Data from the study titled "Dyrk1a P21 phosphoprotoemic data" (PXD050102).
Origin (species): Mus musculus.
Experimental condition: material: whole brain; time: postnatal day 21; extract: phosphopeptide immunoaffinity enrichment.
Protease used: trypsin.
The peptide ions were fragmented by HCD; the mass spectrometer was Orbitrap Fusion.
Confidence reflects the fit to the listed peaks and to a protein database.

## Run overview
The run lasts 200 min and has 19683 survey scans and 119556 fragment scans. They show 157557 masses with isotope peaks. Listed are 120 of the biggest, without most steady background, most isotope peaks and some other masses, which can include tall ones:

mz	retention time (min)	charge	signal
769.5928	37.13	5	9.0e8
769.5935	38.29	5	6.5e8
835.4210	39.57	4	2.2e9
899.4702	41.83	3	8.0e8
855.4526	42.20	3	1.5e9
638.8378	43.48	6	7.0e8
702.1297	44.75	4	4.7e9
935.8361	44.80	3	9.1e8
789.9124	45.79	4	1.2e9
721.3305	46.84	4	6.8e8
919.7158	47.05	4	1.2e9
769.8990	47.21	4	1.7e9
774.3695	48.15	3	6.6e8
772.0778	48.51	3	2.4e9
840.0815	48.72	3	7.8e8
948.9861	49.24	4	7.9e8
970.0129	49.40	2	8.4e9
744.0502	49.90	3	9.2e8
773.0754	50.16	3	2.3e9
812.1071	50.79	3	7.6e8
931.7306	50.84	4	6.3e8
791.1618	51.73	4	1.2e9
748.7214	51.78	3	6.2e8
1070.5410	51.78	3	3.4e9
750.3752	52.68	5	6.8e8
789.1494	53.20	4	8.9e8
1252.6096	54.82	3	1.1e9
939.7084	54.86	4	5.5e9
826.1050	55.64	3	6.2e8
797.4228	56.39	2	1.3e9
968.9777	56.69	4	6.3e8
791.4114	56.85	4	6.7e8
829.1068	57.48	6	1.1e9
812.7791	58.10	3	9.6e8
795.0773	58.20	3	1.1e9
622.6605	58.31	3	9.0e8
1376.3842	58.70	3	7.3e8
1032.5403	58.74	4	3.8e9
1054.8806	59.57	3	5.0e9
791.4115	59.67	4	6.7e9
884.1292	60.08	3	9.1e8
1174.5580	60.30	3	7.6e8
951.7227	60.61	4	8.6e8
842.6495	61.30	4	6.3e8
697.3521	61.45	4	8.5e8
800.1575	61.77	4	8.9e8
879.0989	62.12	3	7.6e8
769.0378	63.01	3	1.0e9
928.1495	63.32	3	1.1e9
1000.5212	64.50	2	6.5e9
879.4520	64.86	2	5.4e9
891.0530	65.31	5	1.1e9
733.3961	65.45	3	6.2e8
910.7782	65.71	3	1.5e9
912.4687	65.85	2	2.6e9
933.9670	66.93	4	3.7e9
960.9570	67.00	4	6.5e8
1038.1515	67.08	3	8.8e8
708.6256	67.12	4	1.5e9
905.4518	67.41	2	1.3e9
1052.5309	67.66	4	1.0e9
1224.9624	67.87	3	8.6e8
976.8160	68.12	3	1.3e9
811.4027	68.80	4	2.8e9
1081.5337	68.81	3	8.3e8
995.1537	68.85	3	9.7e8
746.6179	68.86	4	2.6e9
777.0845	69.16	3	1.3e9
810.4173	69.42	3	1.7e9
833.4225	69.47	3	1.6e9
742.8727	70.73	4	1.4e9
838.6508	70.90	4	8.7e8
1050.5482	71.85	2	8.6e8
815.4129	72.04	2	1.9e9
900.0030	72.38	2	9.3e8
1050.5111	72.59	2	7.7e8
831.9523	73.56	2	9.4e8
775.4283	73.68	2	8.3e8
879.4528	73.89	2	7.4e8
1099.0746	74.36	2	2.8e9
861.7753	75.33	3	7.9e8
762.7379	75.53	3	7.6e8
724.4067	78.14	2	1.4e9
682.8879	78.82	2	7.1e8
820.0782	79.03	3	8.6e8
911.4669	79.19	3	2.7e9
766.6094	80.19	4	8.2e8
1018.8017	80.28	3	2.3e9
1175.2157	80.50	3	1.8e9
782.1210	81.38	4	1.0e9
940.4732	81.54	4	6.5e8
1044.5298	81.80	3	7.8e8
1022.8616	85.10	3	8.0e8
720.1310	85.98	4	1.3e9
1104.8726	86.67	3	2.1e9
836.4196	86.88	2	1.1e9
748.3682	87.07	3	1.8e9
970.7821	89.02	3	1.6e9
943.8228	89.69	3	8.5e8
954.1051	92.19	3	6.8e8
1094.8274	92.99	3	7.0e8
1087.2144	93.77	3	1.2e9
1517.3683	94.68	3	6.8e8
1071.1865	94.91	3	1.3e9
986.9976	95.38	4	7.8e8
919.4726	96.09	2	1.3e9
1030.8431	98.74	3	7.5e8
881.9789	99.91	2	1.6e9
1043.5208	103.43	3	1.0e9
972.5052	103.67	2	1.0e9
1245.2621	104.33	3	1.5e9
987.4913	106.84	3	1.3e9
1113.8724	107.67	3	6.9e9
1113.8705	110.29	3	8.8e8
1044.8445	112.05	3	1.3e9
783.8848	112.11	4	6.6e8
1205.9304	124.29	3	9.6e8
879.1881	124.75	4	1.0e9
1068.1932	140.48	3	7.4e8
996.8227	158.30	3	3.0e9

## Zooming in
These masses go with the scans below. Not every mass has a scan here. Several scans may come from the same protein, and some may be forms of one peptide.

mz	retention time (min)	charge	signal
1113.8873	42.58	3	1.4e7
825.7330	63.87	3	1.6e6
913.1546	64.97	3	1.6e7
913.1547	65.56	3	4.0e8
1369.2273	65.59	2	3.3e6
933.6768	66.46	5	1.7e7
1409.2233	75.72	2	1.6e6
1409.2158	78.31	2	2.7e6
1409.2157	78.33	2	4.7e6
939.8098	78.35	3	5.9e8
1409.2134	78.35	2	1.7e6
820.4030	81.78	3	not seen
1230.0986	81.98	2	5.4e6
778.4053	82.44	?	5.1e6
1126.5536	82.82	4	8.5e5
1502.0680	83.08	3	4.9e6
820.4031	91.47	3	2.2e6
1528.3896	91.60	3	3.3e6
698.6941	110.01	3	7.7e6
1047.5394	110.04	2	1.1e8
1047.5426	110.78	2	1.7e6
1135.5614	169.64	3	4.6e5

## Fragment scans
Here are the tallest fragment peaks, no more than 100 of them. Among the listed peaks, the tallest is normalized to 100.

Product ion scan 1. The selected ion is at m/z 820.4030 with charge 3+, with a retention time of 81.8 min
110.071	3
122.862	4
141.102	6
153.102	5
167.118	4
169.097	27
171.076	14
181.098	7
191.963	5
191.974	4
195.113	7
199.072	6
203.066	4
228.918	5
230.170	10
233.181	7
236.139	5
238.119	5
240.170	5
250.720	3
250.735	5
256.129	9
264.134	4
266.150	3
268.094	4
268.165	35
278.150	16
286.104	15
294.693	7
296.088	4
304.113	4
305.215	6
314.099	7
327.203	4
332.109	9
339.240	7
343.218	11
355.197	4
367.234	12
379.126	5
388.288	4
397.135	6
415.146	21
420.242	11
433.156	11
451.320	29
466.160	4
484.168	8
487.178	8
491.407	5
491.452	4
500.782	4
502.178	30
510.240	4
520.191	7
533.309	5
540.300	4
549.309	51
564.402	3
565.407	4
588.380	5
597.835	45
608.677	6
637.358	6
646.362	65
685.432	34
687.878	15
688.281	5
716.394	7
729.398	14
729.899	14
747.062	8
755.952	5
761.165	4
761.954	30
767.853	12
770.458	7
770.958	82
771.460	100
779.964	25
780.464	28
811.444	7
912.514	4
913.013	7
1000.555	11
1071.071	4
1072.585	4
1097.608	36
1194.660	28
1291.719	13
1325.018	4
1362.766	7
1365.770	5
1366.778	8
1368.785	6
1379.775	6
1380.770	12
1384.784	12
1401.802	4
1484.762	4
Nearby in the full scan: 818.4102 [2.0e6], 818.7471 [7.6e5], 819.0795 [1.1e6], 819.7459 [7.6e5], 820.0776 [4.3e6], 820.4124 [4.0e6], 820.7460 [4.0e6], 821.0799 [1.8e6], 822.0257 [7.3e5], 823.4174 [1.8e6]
ID: (+42.01)-SSDTSPAVVTT(+79.97)PPPPSMPHK(+304.21) (probable)
Peak identities:
immonium H	110.071
b2-18	199.072
internal SPA-18	238.119
internal SPA	256.129
internal PAV	268.165
y2(2+)	294.693
a3	304.113
cleaved tag	305.215
b3-18	314.099
b3	332.109
y3(2+)	343.218
internal SPAV	355.197
internal PAVV	367.234
b4-18	415.146
b4	433.156
y1	451.320
y6(2+)	500.782
b5-18	502.178
internal PPPSM	510.240
b5	520.191
y7-18(2+)	540.300
y7(2+)	549.309
y2	588.380
y8(2+)	597.835
y9-18(2+)	637.358
y9(2+)	646.362
y3	685.432
y10-98(2+)	687.878
b7	688.281
y6	1000.555
y7	1097.608
y8	1194.660
y9	1291.719

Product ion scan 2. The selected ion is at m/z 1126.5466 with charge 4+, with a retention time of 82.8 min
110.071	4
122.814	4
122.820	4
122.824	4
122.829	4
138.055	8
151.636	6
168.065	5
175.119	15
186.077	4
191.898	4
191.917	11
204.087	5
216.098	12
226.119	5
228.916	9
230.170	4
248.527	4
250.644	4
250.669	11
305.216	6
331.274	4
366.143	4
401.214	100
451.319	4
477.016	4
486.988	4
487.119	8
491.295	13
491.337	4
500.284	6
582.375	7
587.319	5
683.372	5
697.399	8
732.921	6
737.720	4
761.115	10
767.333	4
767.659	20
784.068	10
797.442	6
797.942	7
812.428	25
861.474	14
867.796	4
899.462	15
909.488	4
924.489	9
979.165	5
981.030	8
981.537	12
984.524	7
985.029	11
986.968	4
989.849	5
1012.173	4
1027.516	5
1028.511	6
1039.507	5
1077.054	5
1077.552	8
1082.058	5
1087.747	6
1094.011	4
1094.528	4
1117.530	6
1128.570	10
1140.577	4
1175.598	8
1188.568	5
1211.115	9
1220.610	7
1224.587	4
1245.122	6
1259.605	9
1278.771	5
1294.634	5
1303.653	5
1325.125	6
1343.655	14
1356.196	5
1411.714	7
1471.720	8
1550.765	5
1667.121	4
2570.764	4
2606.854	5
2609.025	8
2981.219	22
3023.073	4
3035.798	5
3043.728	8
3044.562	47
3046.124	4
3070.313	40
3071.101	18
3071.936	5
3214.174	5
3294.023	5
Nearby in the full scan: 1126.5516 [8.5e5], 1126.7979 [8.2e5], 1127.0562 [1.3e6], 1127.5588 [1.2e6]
ID: (+304.21)-K(+304.21)QQGLDDAEQGS(+79.97)LSDDAASVSQIQSQTQSPQSVPER (probable) / (+304.21)-K(+304.21)QQGLDDAEQGSLS(+79.97)DDAASVSQIQSQTQSPQSVPER (unlikely)
Positional isomers that this scan does not fully resolve.
Peak identities under the best match:
y1	175.119
y4(2+)	250.644
cleaved tag	305.216
y3	401.214
y4	500.284
b5(2+)	582.375
y5	587.319
b7(2+)	697.399
b8(2+)	732.921
b9(2+)	797.442
b9(2+) iso1	797.942
y7	812.428
b10(2+)	861.474
y8	899.462
b12-98(2+)	924.489
b13-98(2+)	981.030
b13-98(2+) iso1	981.537
y9	1027.516
y9 iso1	1028.511
b15-98(2+)	1082.058
y10	1128.570
b16(2+)	1188.568
b18(2+)	1259.605
b6	1278.771
y12	1343.655
y13	1471.720

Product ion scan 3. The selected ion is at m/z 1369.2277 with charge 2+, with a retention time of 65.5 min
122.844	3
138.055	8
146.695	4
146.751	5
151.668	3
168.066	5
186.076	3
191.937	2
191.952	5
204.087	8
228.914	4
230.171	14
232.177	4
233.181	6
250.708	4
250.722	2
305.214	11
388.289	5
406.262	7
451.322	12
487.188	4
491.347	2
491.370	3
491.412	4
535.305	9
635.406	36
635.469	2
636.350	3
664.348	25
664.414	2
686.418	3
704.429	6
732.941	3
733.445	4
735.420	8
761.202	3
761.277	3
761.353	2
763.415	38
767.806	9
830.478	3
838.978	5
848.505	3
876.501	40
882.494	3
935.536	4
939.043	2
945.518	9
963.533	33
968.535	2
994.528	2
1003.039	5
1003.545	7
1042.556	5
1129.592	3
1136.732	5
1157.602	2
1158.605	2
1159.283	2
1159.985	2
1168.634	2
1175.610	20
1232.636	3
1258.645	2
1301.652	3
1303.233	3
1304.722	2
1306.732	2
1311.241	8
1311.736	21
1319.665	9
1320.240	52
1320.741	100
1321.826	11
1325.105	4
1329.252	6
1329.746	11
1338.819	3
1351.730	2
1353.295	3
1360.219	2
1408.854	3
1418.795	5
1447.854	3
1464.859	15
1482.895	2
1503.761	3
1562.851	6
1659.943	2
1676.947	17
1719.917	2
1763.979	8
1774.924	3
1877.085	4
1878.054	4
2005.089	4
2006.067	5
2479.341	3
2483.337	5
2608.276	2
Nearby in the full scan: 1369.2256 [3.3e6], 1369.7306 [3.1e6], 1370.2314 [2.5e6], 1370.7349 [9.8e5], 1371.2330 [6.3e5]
ID: (+304.21)-TEEVLSPDGSPSK(+304.21)S(+79.97)PSK(+304.21) (confident)
Peak identities:
cleaved tag	305.214
b1	406.262
y1	451.322
b2	535.305
y3	635.406
a3	636.350
b3	664.348
y4-98	704.429
y9-98(2+)	732.941
y9-98(2+) iso1	733.445
a4	735.420
b4	763.415
y11-98(2+)	838.978
a5	848.505
b5	876.501
y12-98(2+)	882.494
a6	935.536
y13-98(2+)	939.043
b6-18	945.518
b6	963.533
b13(2+)	968.535
b14-98(2+)	1003.039
b14-98(2+) iso1	1003.545
y5-98	1136.732
b8-18	1157.602
b8-18 iso1	1158.605
b8	1175.610
b9	1232.636
b10-18	1301.652
y6-17	1304.722
b10	1319.665
precursor-98(2+)	1320.240
precursor-98(2+) iso1	1320.741
precursor-18(2+)	1360.219
y7	1418.795
y9-98	1464.859
b12	1503.761
y9	1562.851
y11-98	1676.947
y12-98	1763.979
y11	1774.924
b14-98	2005.089

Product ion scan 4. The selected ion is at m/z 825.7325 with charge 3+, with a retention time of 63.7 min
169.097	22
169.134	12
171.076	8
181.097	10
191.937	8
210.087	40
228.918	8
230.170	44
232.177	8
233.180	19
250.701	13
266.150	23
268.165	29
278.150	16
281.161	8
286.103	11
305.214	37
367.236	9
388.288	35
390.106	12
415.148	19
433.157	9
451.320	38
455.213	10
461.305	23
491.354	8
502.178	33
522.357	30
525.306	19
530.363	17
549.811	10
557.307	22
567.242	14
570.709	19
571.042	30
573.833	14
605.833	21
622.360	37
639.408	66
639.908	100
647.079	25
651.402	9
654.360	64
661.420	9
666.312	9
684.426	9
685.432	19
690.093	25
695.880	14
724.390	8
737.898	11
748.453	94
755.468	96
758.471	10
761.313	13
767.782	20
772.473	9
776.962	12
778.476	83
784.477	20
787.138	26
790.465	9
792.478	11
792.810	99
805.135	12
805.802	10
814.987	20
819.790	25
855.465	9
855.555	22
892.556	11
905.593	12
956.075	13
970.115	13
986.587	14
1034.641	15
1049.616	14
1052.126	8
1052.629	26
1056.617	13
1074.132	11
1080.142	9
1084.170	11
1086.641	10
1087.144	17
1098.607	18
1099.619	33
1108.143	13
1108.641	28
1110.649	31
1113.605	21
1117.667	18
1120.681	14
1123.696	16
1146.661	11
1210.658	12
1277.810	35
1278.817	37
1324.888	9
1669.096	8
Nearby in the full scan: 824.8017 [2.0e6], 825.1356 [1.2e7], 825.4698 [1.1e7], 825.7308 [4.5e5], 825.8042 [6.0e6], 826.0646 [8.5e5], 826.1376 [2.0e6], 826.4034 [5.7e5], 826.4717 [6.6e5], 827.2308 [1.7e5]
ID: (+42.01)-SSDTSPAVVTT(+79.97)PPPPSM(+15.99)PHK(+304.21) (possible) / (+42.01)-SSDTS(+79.97)PAVVTTPPPPSM(+15.99)PHK(+304.21) (unlikely)
Positional isomers that this scan does not fully resolve.
Peak identities under the best match:
cleaved tag	305.214
b4-18	415.148
b4	433.157
y1	451.320
b5-18	502.178
y7-64(2+)	525.306
y7(2+)	557.307
y8-64(2+)	573.833
y8(2+)	605.833
y9-64(2+)	622.360
y9(2+)	654.360
y3	685.432
y10-98(2+)	695.880
y7	1113.605
y8-64	1146.661
y8	1210.658

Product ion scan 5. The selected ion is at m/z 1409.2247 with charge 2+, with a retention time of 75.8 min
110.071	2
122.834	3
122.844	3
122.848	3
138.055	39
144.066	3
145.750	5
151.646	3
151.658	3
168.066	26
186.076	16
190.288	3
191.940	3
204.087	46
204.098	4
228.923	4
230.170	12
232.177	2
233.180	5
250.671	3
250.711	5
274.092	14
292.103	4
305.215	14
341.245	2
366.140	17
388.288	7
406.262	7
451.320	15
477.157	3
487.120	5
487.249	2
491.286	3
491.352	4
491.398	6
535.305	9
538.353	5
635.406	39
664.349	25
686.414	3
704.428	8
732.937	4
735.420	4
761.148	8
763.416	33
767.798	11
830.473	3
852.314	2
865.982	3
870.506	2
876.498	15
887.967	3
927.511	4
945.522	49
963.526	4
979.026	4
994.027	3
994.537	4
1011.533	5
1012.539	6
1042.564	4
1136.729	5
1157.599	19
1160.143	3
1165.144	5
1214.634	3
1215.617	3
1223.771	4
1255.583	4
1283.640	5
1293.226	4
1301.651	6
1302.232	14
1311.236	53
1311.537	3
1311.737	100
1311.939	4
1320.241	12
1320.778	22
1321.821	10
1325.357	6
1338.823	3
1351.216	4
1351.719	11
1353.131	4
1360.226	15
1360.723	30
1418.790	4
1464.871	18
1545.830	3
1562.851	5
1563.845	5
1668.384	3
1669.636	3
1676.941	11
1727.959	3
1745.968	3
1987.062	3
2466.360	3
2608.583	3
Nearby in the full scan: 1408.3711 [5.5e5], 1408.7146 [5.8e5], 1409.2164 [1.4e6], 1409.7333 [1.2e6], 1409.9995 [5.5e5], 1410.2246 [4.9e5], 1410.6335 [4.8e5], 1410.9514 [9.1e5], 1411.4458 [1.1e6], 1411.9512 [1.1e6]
Against scan 3, the neutral mass is about 79.99 Da heavier. Recurring here: scan 3's b2, b3, b4, b5, y1, y3, y7 and y9. Moved by the same mass: scan 3's b8 to 1255.583.
ID: (+304.21)-TEEVLS(+79.97)PDGSPSK(+304.21)S(+79.97)PSK(+304.21) (probable)
Peak identities:
cleaved tag	305.215
b1	406.262
y1	451.320
b2	535.305
y2	538.353
y3	635.406
b3	664.349
y4-98	704.428
y9-98(2+)	732.937
a4	735.420
b4	763.416
b5	876.498
y11(2+)	887.967
b6-98	945.522
y13-98(2+)	979.026
y5-98	1136.729
b8-98	1157.599
b9-98	1214.634
y6-98	1223.771
b8	1255.583
b10-98	1301.651
precursor-98(2+)	1360.226
precursor-98(2+) iso1	1360.723
y7	1418.790
y9-98	1464.871
y9-17	1545.830
y9	1562.851
y9 iso1	1563.845
y11-98	1676.941

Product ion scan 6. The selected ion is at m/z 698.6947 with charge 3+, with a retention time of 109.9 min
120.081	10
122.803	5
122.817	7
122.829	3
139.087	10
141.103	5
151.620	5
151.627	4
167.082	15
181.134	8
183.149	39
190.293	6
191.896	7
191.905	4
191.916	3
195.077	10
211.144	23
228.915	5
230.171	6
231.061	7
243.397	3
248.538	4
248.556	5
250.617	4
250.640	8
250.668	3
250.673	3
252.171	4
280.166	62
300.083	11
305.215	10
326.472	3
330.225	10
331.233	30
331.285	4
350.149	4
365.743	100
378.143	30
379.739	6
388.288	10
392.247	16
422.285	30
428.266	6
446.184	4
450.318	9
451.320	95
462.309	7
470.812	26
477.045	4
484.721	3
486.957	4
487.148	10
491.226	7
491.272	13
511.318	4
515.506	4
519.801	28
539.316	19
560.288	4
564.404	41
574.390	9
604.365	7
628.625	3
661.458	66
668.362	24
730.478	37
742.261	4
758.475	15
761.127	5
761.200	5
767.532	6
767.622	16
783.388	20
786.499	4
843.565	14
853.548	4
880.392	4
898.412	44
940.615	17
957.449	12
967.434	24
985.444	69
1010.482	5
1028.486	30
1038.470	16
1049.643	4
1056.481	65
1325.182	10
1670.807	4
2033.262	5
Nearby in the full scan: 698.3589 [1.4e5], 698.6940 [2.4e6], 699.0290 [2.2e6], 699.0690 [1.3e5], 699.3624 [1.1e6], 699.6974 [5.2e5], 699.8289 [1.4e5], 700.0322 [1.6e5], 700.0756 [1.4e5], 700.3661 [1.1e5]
ID: (+304.21)-SFEDDSAPLS(+79.97)PLK(+304.21) (confident)
Peak identities:
immonium F	120.081
internal PL-28	183.149
internal PL	211.144
internal DD	231.061
cleaved tag	305.215
y3(2+)	331.233
y4-98(2+)	365.743
internal PLS(+79.97)	378.143
b1	392.247
y5-98(2+)	422.285
y1	451.320
y6-98(2+)	470.812
internal LS(+79.97)PL	491.226
a2	511.318
y6(2+)	519.801
b2	539.316
y2	564.404
y3	661.458
b3	668.362
y4-98	730.478
b4	783.388
y5-98	843.565
b5	898.412
y6-98	940.615
a6	957.449
b6-18	967.434
b6	985.444
a7	1028.486
b7-18	1038.470
b7	1056.481

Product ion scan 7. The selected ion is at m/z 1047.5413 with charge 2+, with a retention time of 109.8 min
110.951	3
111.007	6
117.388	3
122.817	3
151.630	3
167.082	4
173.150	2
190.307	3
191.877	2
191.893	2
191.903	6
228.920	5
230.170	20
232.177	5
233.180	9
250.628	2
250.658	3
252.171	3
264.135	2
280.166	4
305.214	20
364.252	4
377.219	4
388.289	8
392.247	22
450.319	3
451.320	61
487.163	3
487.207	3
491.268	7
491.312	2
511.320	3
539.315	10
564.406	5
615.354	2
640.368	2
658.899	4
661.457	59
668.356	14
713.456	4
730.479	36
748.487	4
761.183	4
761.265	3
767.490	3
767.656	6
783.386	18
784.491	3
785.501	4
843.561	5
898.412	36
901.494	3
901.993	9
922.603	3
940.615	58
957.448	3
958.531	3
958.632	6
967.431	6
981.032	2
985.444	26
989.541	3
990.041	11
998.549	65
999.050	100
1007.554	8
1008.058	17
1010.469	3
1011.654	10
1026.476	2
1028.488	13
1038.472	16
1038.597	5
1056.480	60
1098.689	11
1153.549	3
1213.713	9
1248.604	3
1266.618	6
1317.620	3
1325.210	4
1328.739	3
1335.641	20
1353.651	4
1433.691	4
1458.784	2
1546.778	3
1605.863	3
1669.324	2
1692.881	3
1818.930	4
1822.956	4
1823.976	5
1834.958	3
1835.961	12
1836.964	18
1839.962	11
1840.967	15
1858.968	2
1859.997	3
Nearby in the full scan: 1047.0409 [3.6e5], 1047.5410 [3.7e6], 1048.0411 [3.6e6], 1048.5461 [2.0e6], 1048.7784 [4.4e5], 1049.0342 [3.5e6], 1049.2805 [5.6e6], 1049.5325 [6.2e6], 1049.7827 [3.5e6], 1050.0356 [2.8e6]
Same neutral mass as scan 6, in a different charge state and at about the same time. Shared peaks include scan 6's b3, b4, b5, b6, b7, y1, y2 and y3.
ID: (+304.21)-SFEDDSAPLS(+79.97)PLK(+304.21) (confident)
Peak identities:
cleaved tag	305.214
a1	364.252
b1	392.247
y1	451.320
a2	511.320
b2	539.315
y2	564.406
a3	640.368
y3	661.457
b3	668.356
y4-98	730.479
b4	783.386
y5-98	843.561
b5	898.412
y6-98	940.615
a6	957.448
b6-18	967.431
b6	985.444
precursor-98(2+)	998.549
precursor-98(2+) iso1	999.050
y7-98	1011.654
a7	1028.488
b7-18	1038.472
y6	1038.597
b7	1056.480
y8-98	1098.689
y9-98	1213.713
b9-18	1248.604
b9	1266.618
y10-98	1328.739
b10-98	1335.641

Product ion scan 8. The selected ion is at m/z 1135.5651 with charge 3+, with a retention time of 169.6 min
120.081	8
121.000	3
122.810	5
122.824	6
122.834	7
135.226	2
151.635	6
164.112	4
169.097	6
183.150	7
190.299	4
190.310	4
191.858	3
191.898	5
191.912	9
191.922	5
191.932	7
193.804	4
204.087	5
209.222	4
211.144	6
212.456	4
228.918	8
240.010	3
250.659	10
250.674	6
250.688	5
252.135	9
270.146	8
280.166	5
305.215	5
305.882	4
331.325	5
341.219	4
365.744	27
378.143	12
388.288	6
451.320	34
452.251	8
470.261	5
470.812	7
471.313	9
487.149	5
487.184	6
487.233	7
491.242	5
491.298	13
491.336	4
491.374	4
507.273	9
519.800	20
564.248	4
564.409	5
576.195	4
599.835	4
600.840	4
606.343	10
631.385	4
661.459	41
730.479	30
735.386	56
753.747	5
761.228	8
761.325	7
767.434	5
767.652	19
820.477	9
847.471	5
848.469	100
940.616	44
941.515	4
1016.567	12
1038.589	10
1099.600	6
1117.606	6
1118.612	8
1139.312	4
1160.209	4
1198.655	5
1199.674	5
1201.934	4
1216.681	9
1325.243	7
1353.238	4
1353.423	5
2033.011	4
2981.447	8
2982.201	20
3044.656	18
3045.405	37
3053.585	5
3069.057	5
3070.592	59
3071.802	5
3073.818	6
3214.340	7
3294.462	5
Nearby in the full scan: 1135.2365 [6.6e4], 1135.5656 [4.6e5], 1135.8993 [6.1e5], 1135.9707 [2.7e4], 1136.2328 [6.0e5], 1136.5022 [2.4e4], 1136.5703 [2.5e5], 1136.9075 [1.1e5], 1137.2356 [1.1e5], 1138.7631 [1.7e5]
Relative to scan 7, the neutral mass is about 1310.61 Da heavier. Shared peaks include scan 7's y1, y2, y3 and y6.
ID: (+304.21)-SDVEIPATVTAFSFEDDS(+79.97)APLS(+79.97)PLK(+304.21) (possible) / (+304.21)-SDVEIPATVTAFS(+79.97)FEDDSAPLS(+79.97)PLK(+304.21) (unlikely) / (+304.21)-SDVEIPATVT(+79.97)AFSFEDDSAPLS(+79.97)PLK(+304.21) (unlikely)
Positional isomers that this scan does not fully resolve.
Peak identities under the best match:
immonium F	120.081
internal PA	169.097
internal IP-28	183.150
internal IP	211.144
internal PAT-18	252.135
internal PAT	270.146
cleaved tag	305.215
y4-98(2+)	365.744
internal PLS(+79.97)	378.143
y1	451.320
internal PATVT	470.261
y6-98(2+)	470.812
y6-98(2+) iso1	471.313
b2	507.273
y6(2+)	519.800
y2	564.409
b3	606.343
y3	661.459
y4-98	730.479
b4	735.386
a5	820.477
b5	848.469
y6-98	940.616
b7	1016.567
y6	1038.589
b8-18	1099.600
b8	1117.606
b8 iso1	1118.612
b9-18	1198.655
b9	1216.681

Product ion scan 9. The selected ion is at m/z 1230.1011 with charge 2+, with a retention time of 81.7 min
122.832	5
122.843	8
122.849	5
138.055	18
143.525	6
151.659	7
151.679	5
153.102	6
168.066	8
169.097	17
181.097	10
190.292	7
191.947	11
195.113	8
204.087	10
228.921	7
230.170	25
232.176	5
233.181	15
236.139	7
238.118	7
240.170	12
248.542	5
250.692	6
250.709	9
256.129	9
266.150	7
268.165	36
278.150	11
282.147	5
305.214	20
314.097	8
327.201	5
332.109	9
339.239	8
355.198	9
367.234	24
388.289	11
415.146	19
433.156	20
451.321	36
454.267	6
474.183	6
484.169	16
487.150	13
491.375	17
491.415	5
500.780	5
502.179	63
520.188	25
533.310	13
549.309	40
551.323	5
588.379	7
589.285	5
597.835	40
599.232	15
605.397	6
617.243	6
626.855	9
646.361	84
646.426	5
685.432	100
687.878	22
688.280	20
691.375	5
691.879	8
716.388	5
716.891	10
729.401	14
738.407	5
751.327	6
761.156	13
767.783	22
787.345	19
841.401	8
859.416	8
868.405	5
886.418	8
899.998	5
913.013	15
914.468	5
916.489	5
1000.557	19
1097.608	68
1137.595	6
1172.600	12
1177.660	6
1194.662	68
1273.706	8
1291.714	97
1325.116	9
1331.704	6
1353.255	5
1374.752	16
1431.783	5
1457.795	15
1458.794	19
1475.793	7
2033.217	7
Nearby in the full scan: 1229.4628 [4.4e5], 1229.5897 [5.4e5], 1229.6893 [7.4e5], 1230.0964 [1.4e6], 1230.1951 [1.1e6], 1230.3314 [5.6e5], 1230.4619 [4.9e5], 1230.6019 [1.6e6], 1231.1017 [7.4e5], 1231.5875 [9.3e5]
Same neutral mass as scan 1, at another charge and at about the same time. Recurring here: that scan's b7, y1, y2, y3, y6, y7, y8 and y9.
ID: (+42.01)-SSDTSPAVVTT(+79.97)PPPPSMPHK(+304.21) (confident)
Peak identities:
internal PA	169.097
internal PP	195.113
internal SPA-18	238.118
internal SPA	256.129
internal PAV	268.165
internal PPS	282.147
cleaved tag	305.214
b3-18	314.097
b3	332.109
internal SPAV	355.198
internal PAVV	367.234
b4-18	415.146
b4	433.156
y1	451.321
b5-18	502.179
b5	520.188
y2	588.379
b6-18	599.232
b6	617.243
y3	685.432
y10-98(2+)	687.878
b7	688.280
y11-98(2+)	738.407
b8	787.345
b9-18	868.405
b9	886.418
y6	1000.557
y7	1097.608
y8	1194.662
y9-18	1273.706
y9	1291.714
y10-98	1374.752
y11-98	1475.793

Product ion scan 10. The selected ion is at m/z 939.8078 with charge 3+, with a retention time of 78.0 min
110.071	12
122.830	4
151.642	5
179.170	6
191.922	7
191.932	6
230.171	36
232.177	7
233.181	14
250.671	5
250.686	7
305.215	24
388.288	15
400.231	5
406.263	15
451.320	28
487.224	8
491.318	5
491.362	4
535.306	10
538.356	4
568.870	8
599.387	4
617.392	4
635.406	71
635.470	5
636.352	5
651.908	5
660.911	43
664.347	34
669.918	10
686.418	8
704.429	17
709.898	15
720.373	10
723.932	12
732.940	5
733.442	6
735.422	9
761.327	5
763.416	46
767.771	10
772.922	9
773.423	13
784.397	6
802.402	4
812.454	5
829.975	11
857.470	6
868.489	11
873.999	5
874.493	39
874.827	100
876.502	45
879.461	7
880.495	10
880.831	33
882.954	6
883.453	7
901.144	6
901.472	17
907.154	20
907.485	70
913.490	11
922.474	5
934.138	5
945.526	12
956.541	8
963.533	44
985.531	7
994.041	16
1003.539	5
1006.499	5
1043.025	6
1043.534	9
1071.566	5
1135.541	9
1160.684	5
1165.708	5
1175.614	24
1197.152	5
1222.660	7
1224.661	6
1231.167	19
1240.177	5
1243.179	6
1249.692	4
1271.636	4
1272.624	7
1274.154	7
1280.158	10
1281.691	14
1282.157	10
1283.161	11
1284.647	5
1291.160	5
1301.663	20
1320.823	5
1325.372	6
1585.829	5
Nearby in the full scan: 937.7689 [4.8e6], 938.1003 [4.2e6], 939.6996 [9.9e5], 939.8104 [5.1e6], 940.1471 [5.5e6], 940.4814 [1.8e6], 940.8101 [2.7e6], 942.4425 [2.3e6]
Same neutral mass as scan 5, at another charge, but 2 min later. A modification may sit on another residue here, which would move the fragments between the two sites. Shared peaks include scan 5's b1, b2, b3, b4, b5, y1, y2 and y3.
ID: (+304.21)-TEEVLSPDGS(+79.97)PSK(+304.21)S(+79.97)PSK(+304.21) (confident)
Peak identities:
cleaved tag	305.215
b1	406.263
y1	451.320
b2	535.306
y2	538.356
y5-98(2+)	568.870
y3-18	617.392
y3	635.406
a3	636.352
y7-98(2+)	660.911
b3	664.347
y4-98	704.429
y7(2+)	709.898
a4	735.422
b4	763.416
y9-98(2+)	772.922
y9-98(2+) iso1	773.423
y4-18	784.397
y4	802.402
b5	876.502
precursor-98(3+)	907.154
y12-98(2+)	922.474
precursor-17(3+)	934.138
b6-18	945.526
b6	963.533
b14-98(2+)	1043.025
b14-98(2+) iso1	1043.534
b8	1175.614
b10-98	1301.663
y7-98	1320.823

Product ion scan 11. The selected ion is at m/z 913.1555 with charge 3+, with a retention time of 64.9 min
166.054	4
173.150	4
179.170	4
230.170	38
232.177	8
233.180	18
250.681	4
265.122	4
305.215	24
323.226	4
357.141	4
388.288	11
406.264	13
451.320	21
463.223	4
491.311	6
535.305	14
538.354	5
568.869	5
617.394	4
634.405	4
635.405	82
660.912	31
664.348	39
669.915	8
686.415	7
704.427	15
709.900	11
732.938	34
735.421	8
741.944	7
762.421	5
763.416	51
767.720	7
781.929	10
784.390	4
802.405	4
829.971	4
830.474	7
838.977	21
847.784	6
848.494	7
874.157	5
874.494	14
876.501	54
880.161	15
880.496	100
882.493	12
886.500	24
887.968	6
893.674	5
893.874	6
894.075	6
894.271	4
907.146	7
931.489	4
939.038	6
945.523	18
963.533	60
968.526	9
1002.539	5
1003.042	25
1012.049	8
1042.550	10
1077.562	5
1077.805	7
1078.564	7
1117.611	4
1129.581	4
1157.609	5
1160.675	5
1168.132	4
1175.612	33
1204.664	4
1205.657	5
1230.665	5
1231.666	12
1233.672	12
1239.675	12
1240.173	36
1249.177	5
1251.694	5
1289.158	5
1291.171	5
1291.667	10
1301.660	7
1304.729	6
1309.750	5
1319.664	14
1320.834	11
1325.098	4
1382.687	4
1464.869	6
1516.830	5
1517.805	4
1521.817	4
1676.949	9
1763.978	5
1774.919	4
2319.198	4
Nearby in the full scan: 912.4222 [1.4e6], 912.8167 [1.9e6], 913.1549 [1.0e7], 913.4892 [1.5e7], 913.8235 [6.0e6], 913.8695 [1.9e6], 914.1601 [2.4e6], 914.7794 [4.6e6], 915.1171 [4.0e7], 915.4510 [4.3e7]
Same neutral mass as scan 3, at another charge. Recurring here: that scan's b5, b6, b8, b10, b13(2+), y1, y3 and y11.
ID: (+304.21)-TEEVLSPDGSPSK(+304.21)S(+79.97)PSK(+304.21) (confident)
Peak identities:
cleaved tag	305.215
internal SPDG	357.141
b1	406.264
y1	451.320
b2	535.305
y2	538.354
y5-98(2+)	568.869
y3-18	617.394
y3	635.405
y7-98(2+)	660.912
b3	664.348
y4-98	704.427
y7(2+)	709.900
y9-98(2+)	732.938
a4	735.421
b4	763.416
y9(2+)	781.929
y4-18	784.390
y4	802.405
y11-98(2+)	838.977
b5	876.501
precursor-98(3+)	880.496
y12-98(2+)	882.493
y11(2+)	887.968
precursor-18(3+)	907.146
y12(2+)	931.489
y13-98(2+)	939.038
b6-18	945.523
b6	963.533
b13(2+)	968.526
b14-98(2+)	1003.042
y16-98(2+)	1117.611
b8-18	1157.609
b8	1175.612
a10	1291.667
b10-18	1301.660
b10	1319.664
y9-98	1464.869
y11-98	1676.949
y12-98	1763.978
y11	1774.919

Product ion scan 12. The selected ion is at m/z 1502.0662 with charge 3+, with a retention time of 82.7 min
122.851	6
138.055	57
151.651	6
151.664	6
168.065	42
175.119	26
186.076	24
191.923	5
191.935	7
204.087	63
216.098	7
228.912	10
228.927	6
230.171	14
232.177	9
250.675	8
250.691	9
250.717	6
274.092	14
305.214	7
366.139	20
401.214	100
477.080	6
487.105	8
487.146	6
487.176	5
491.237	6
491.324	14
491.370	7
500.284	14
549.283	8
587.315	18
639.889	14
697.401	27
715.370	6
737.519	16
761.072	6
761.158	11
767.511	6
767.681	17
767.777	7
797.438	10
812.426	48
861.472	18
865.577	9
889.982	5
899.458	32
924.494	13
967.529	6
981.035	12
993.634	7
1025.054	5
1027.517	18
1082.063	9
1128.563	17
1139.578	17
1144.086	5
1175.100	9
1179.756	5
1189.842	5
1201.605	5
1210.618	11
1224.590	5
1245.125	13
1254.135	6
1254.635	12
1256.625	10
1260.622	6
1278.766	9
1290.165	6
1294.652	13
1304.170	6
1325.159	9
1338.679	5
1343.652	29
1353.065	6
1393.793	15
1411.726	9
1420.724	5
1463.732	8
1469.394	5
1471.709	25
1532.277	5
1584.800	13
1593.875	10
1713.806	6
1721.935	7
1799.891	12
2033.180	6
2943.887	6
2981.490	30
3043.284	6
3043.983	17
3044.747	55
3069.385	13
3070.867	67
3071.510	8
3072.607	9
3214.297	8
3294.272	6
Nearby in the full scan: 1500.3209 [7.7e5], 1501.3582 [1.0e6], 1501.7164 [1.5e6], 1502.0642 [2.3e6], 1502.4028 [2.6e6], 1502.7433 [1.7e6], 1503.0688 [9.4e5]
ID: (+304.21)-K(+304.21)QQGLDDAEQGS(+79.97)LSDDAASVSQIQSQTQSPQSVPER isolated at M+1 (probable)
Peak identities:
y1	175.119
internal SQ	216.098
cleaved tag	305.214
y3	401.214
y4	500.284
y5	587.315
b6(2+)	639.889
b7(2+)	697.401
y6	715.370
b1	737.519
b9(2+)	797.438
y7	812.426
b10(2+)	861.472
b2	865.577
b11(2+)	889.982
y8	899.458
b12-98(2+)	924.494
b13-98(2+)	981.035
b3	993.634
y9	1027.517
b15-98(2+)	1082.063
y10	1128.563
b16-98(2+)	1139.578
b17-98(2+)	1175.100
b18-98(2+)	1210.618
b19-98(2+)	1254.135
b19-98(2+) iso1	1254.635
y11	1256.625
b6	1278.766
y12	1343.652
b7	1393.793
y13	1471.709
y14	1584.800
b9	1593.875
b10	1721.935
y16	1799.891

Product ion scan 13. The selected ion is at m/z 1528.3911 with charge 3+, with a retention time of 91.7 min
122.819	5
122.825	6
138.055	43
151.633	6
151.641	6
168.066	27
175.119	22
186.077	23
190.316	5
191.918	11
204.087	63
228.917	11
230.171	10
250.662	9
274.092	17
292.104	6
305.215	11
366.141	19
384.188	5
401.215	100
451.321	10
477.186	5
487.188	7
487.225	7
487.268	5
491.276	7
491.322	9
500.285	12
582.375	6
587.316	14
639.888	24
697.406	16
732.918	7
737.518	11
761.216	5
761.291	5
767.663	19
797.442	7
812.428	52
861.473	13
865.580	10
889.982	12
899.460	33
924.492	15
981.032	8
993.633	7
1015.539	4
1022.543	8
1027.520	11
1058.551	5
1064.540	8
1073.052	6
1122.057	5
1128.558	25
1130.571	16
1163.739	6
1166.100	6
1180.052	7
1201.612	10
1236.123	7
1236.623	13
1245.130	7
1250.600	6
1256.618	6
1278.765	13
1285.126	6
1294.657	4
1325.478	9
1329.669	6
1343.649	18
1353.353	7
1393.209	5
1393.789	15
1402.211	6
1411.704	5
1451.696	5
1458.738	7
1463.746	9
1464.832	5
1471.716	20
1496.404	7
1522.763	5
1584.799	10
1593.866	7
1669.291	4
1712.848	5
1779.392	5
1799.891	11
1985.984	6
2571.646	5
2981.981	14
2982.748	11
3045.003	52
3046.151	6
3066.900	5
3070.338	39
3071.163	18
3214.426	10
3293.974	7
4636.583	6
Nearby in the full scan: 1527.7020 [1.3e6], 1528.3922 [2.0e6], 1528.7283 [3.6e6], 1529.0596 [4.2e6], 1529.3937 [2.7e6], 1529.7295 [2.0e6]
Against scan 2, this peptide measures about 79.99 Da heavier. Recurring here: that scan's y4, y5, y7, y8, y9, y10, y12 and y13.
ID: (+304.21)-K(+304.21)QQGLDDAEQGS(+79.97)LS(+79.97)DDAASVSQIQSQTQSPQSVPER (probable)
Peak identities:
y1	175.119
cleaved tag	305.215
y3-17	384.188
y3	401.215
y4	500.285
b5(2+)	582.375
y5	587.316
b6(2+)	639.888
b7(2+)	697.406
b8(2+)	732.918
b1	737.518
b9(2+)	797.442
y7	812.428
b10(2+)	861.473
b2	865.580
b11(2+)	889.982
y8	899.460
b12-98(2+)	924.492
b13-98(2+)	981.032
b3	993.633
y9	1027.520
y20(2+)	1064.540
y21(2+)	1122.057
y10	1128.558
b5	1163.739
b18-98(2+)	1250.600
y11	1256.618
b6	1278.765
y12	1343.649
b7	1393.789
b8	1464.832
y13	1471.716
y14	1584.799
b9	1593.866
y15	1712.848
y16	1799.891
y18	1985.984

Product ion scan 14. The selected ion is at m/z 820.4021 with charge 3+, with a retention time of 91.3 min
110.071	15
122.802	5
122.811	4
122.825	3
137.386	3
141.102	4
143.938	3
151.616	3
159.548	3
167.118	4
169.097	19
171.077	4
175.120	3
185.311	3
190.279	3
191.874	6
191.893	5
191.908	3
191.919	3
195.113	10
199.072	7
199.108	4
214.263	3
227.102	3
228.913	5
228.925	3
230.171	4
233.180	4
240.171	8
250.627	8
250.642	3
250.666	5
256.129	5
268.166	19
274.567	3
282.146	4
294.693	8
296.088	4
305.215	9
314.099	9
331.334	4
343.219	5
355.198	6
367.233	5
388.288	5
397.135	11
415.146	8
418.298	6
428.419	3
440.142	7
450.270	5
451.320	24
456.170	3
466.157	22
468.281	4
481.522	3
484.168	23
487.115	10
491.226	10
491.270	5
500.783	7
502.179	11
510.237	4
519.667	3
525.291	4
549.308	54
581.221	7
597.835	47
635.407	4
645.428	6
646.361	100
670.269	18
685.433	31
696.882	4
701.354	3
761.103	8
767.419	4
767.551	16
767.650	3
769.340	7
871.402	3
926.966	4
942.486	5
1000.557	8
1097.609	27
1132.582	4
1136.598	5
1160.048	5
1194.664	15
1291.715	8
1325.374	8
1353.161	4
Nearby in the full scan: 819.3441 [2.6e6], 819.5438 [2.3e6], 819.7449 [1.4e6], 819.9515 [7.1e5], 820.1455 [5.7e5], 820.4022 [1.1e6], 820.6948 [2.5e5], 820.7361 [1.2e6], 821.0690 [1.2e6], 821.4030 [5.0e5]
ID: (+42.01)-S(+79.97)SDTSPAVVTTPPPPSMPHK(+304.21) (possible) / (+42.01)-SSDTS(+79.97)PAVVTTPPPPSMPHK(+304.21) (unlikely) / (+42.01)-SS(+79.97)DTSPAVVTTPPPPSMPHK(+304.21) (unlikely) / (+42.01)-SSDT(+79.97)SPAVVTTPPPPSMPHK(+304.21) (unlikely)
Positional isomers that this scan does not fully resolve.
Peak identities under the best match:
immonium H	110.071
internal PA-28	141.102
internal PP-28	167.118
internal PA	169.097
internal PP	195.113
b2-98	199.072
internal TP	199.108
internal SPA	256.129
internal PAV	268.166
internal PPS	282.146
y2(2+)	294.693
cleaved tag	305.215
b3-98	314.099
y3(2+)	343.219
internal SPAV	355.198
internal PAVV	367.233
b4-98	415.146
y1	451.320
internal PAVVT	468.281
y6(2+)	500.783
b5-98	502.179
internal PPPSM	510.237
y7(2+)	549.308
y8(2+)	597.835
y9(2+)	646.361
b7-98	670.269
y3	685.433
y10(2+)	696.882
b8-98	769.340
y6	1000.557
y7	1097.609
y8	1194.664
y9	1291.715

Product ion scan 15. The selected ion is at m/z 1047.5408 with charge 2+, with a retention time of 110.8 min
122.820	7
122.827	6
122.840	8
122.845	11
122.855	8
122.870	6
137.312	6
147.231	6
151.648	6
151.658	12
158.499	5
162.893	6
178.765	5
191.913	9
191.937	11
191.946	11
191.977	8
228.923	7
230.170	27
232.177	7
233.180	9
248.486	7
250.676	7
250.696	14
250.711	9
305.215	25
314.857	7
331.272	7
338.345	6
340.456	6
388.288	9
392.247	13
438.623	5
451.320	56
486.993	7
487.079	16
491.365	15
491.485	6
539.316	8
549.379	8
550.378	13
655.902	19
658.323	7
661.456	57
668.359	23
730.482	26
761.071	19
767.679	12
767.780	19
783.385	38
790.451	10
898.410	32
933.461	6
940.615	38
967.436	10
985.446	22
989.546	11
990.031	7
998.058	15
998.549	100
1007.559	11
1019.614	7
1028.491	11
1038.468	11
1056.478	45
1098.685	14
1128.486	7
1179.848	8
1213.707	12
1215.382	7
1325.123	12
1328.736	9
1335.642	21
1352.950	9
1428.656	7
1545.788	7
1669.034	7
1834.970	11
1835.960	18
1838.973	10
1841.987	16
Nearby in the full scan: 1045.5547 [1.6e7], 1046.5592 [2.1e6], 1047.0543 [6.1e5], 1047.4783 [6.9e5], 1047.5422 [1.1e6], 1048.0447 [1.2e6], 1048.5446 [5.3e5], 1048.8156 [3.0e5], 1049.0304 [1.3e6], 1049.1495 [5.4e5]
Same precursor as scan 7. Shared peaks include scan 7's b2, b3, b4, b5, b6, b7, y1 and y3.
ID: (+304.21)-SFEDDSAPLS(+79.97)PLK(+304.21) (confident)
Peak identities:
cleaved tag	305.215
b1	392.247
y1	451.320
b2	539.316
y3	661.456
b3	668.359
y4-98	730.482
b4	783.385
b5	898.410
y6-98	940.615
b6-18	967.436
b6	985.446
precursor-98(2+)	998.549
a7	1028.491
b7-18	1038.468
b7	1056.478
y8-98	1098.685
y9-98	1213.707
y10-98	1328.736
b10-98	1335.642
b12-98	1545.788

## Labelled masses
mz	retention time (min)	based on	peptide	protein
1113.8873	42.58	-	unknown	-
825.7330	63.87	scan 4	(+42.01)-SSDTSPAVVTT(+79.97)PPPPSM(+15.99)PHK(+304.21) (site uncertain)	Add3
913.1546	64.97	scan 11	(+304.21)-TEEVLSPDGSPSK(+304.21)S(+79.97)PSK(+304.21)	Add3
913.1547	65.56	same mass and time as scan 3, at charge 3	(+304.21)-TEEVLSPDGSPSK(+304.21)S(+79.97)PSK(+304.21)	Add3
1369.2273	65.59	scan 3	(+304.21)-TEEVLSPDGSPSK(+304.21)S(+79.97)PSK(+304.21)	Add3
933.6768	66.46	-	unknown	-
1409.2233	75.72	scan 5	(+304.21)-TEEVLS(+79.97)PDGSPSK(+304.21)S(+79.97)PSK(+304.21)	Add3
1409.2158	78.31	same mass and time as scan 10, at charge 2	(+304.21)-TEEVLSPDGS(+79.97)PSK(+304.21)S(+79.97)PSK(+304.21)	Add3
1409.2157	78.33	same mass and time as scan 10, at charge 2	(+304.21)-TEEVLSPDGS(+79.97)PSK(+304.21)S(+79.97)PSK(+304.21)	Add3
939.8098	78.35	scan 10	(+304.21)-TEEVLSPDGS(+79.97)PSK(+304.21)S(+79.97)PSK(+304.21)	Add3
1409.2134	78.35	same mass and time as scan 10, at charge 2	(+304.21)-TEEVLSPDGS(+79.97)PSK(+304.21)S(+79.97)PSK(+304.21)	Add3
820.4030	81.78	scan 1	(+42.01)-SSDTSPAVVTT(+79.97)PPPPSMPHK(+304.21)	Add3
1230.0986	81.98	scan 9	(+42.01)-SSDTSPAVVTT(+79.97)PPPPSMPHK(+304.21)	Add3
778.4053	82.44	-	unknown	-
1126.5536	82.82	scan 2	(+304.21)-K(+304.21)QQGLDDAEQGS(+79.97)LSDDAASVSQIQSQTQSPQSVPER (site uncertain)	Add3
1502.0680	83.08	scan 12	(+304.21)-K(+304.21)QQGLDDAEQGS(+79.97)LSDDAASVSQIQSQTQSPQSVPER isolated at M+1	Add3
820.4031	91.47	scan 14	(+42.01)-S(+79.97)SDTSPAVVTTPPPPSMPHK(+304.21) (site uncertain)	Add3
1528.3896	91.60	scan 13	(+304.21)-K(+304.21)QQGLDDAEQGS(+79.97)LS(+79.97)DDAASVSQIQSQTQSPQSVPER	Add3
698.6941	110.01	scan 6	(+304.21)-SFEDDSAPLS(+79.97)PLK(+304.21)	Add3
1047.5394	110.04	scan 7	(+304.21)-SFEDDSAPLS(+79.97)PLK(+304.21)	Add3
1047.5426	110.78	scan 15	(+304.21)-SFEDDSAPLS(+79.97)PLK(+304.21)	Add3
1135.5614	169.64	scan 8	(+304.21)-SDVEIPATVTAFSFEDDS(+79.97)APLS(+79.97)PLK(+304.21) (site uncertain)	Add3

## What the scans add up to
- Scans 1, 2, 3, 4, 5, 6, 7, 8, 9, 10, 11, 12, 13, 14 and 15: 5 peptides of Gamma-adducin (Add3, Q9QYB5). These scans cover residues 2-21, 402-426, 572-607 and 668-684 of its 706 residues.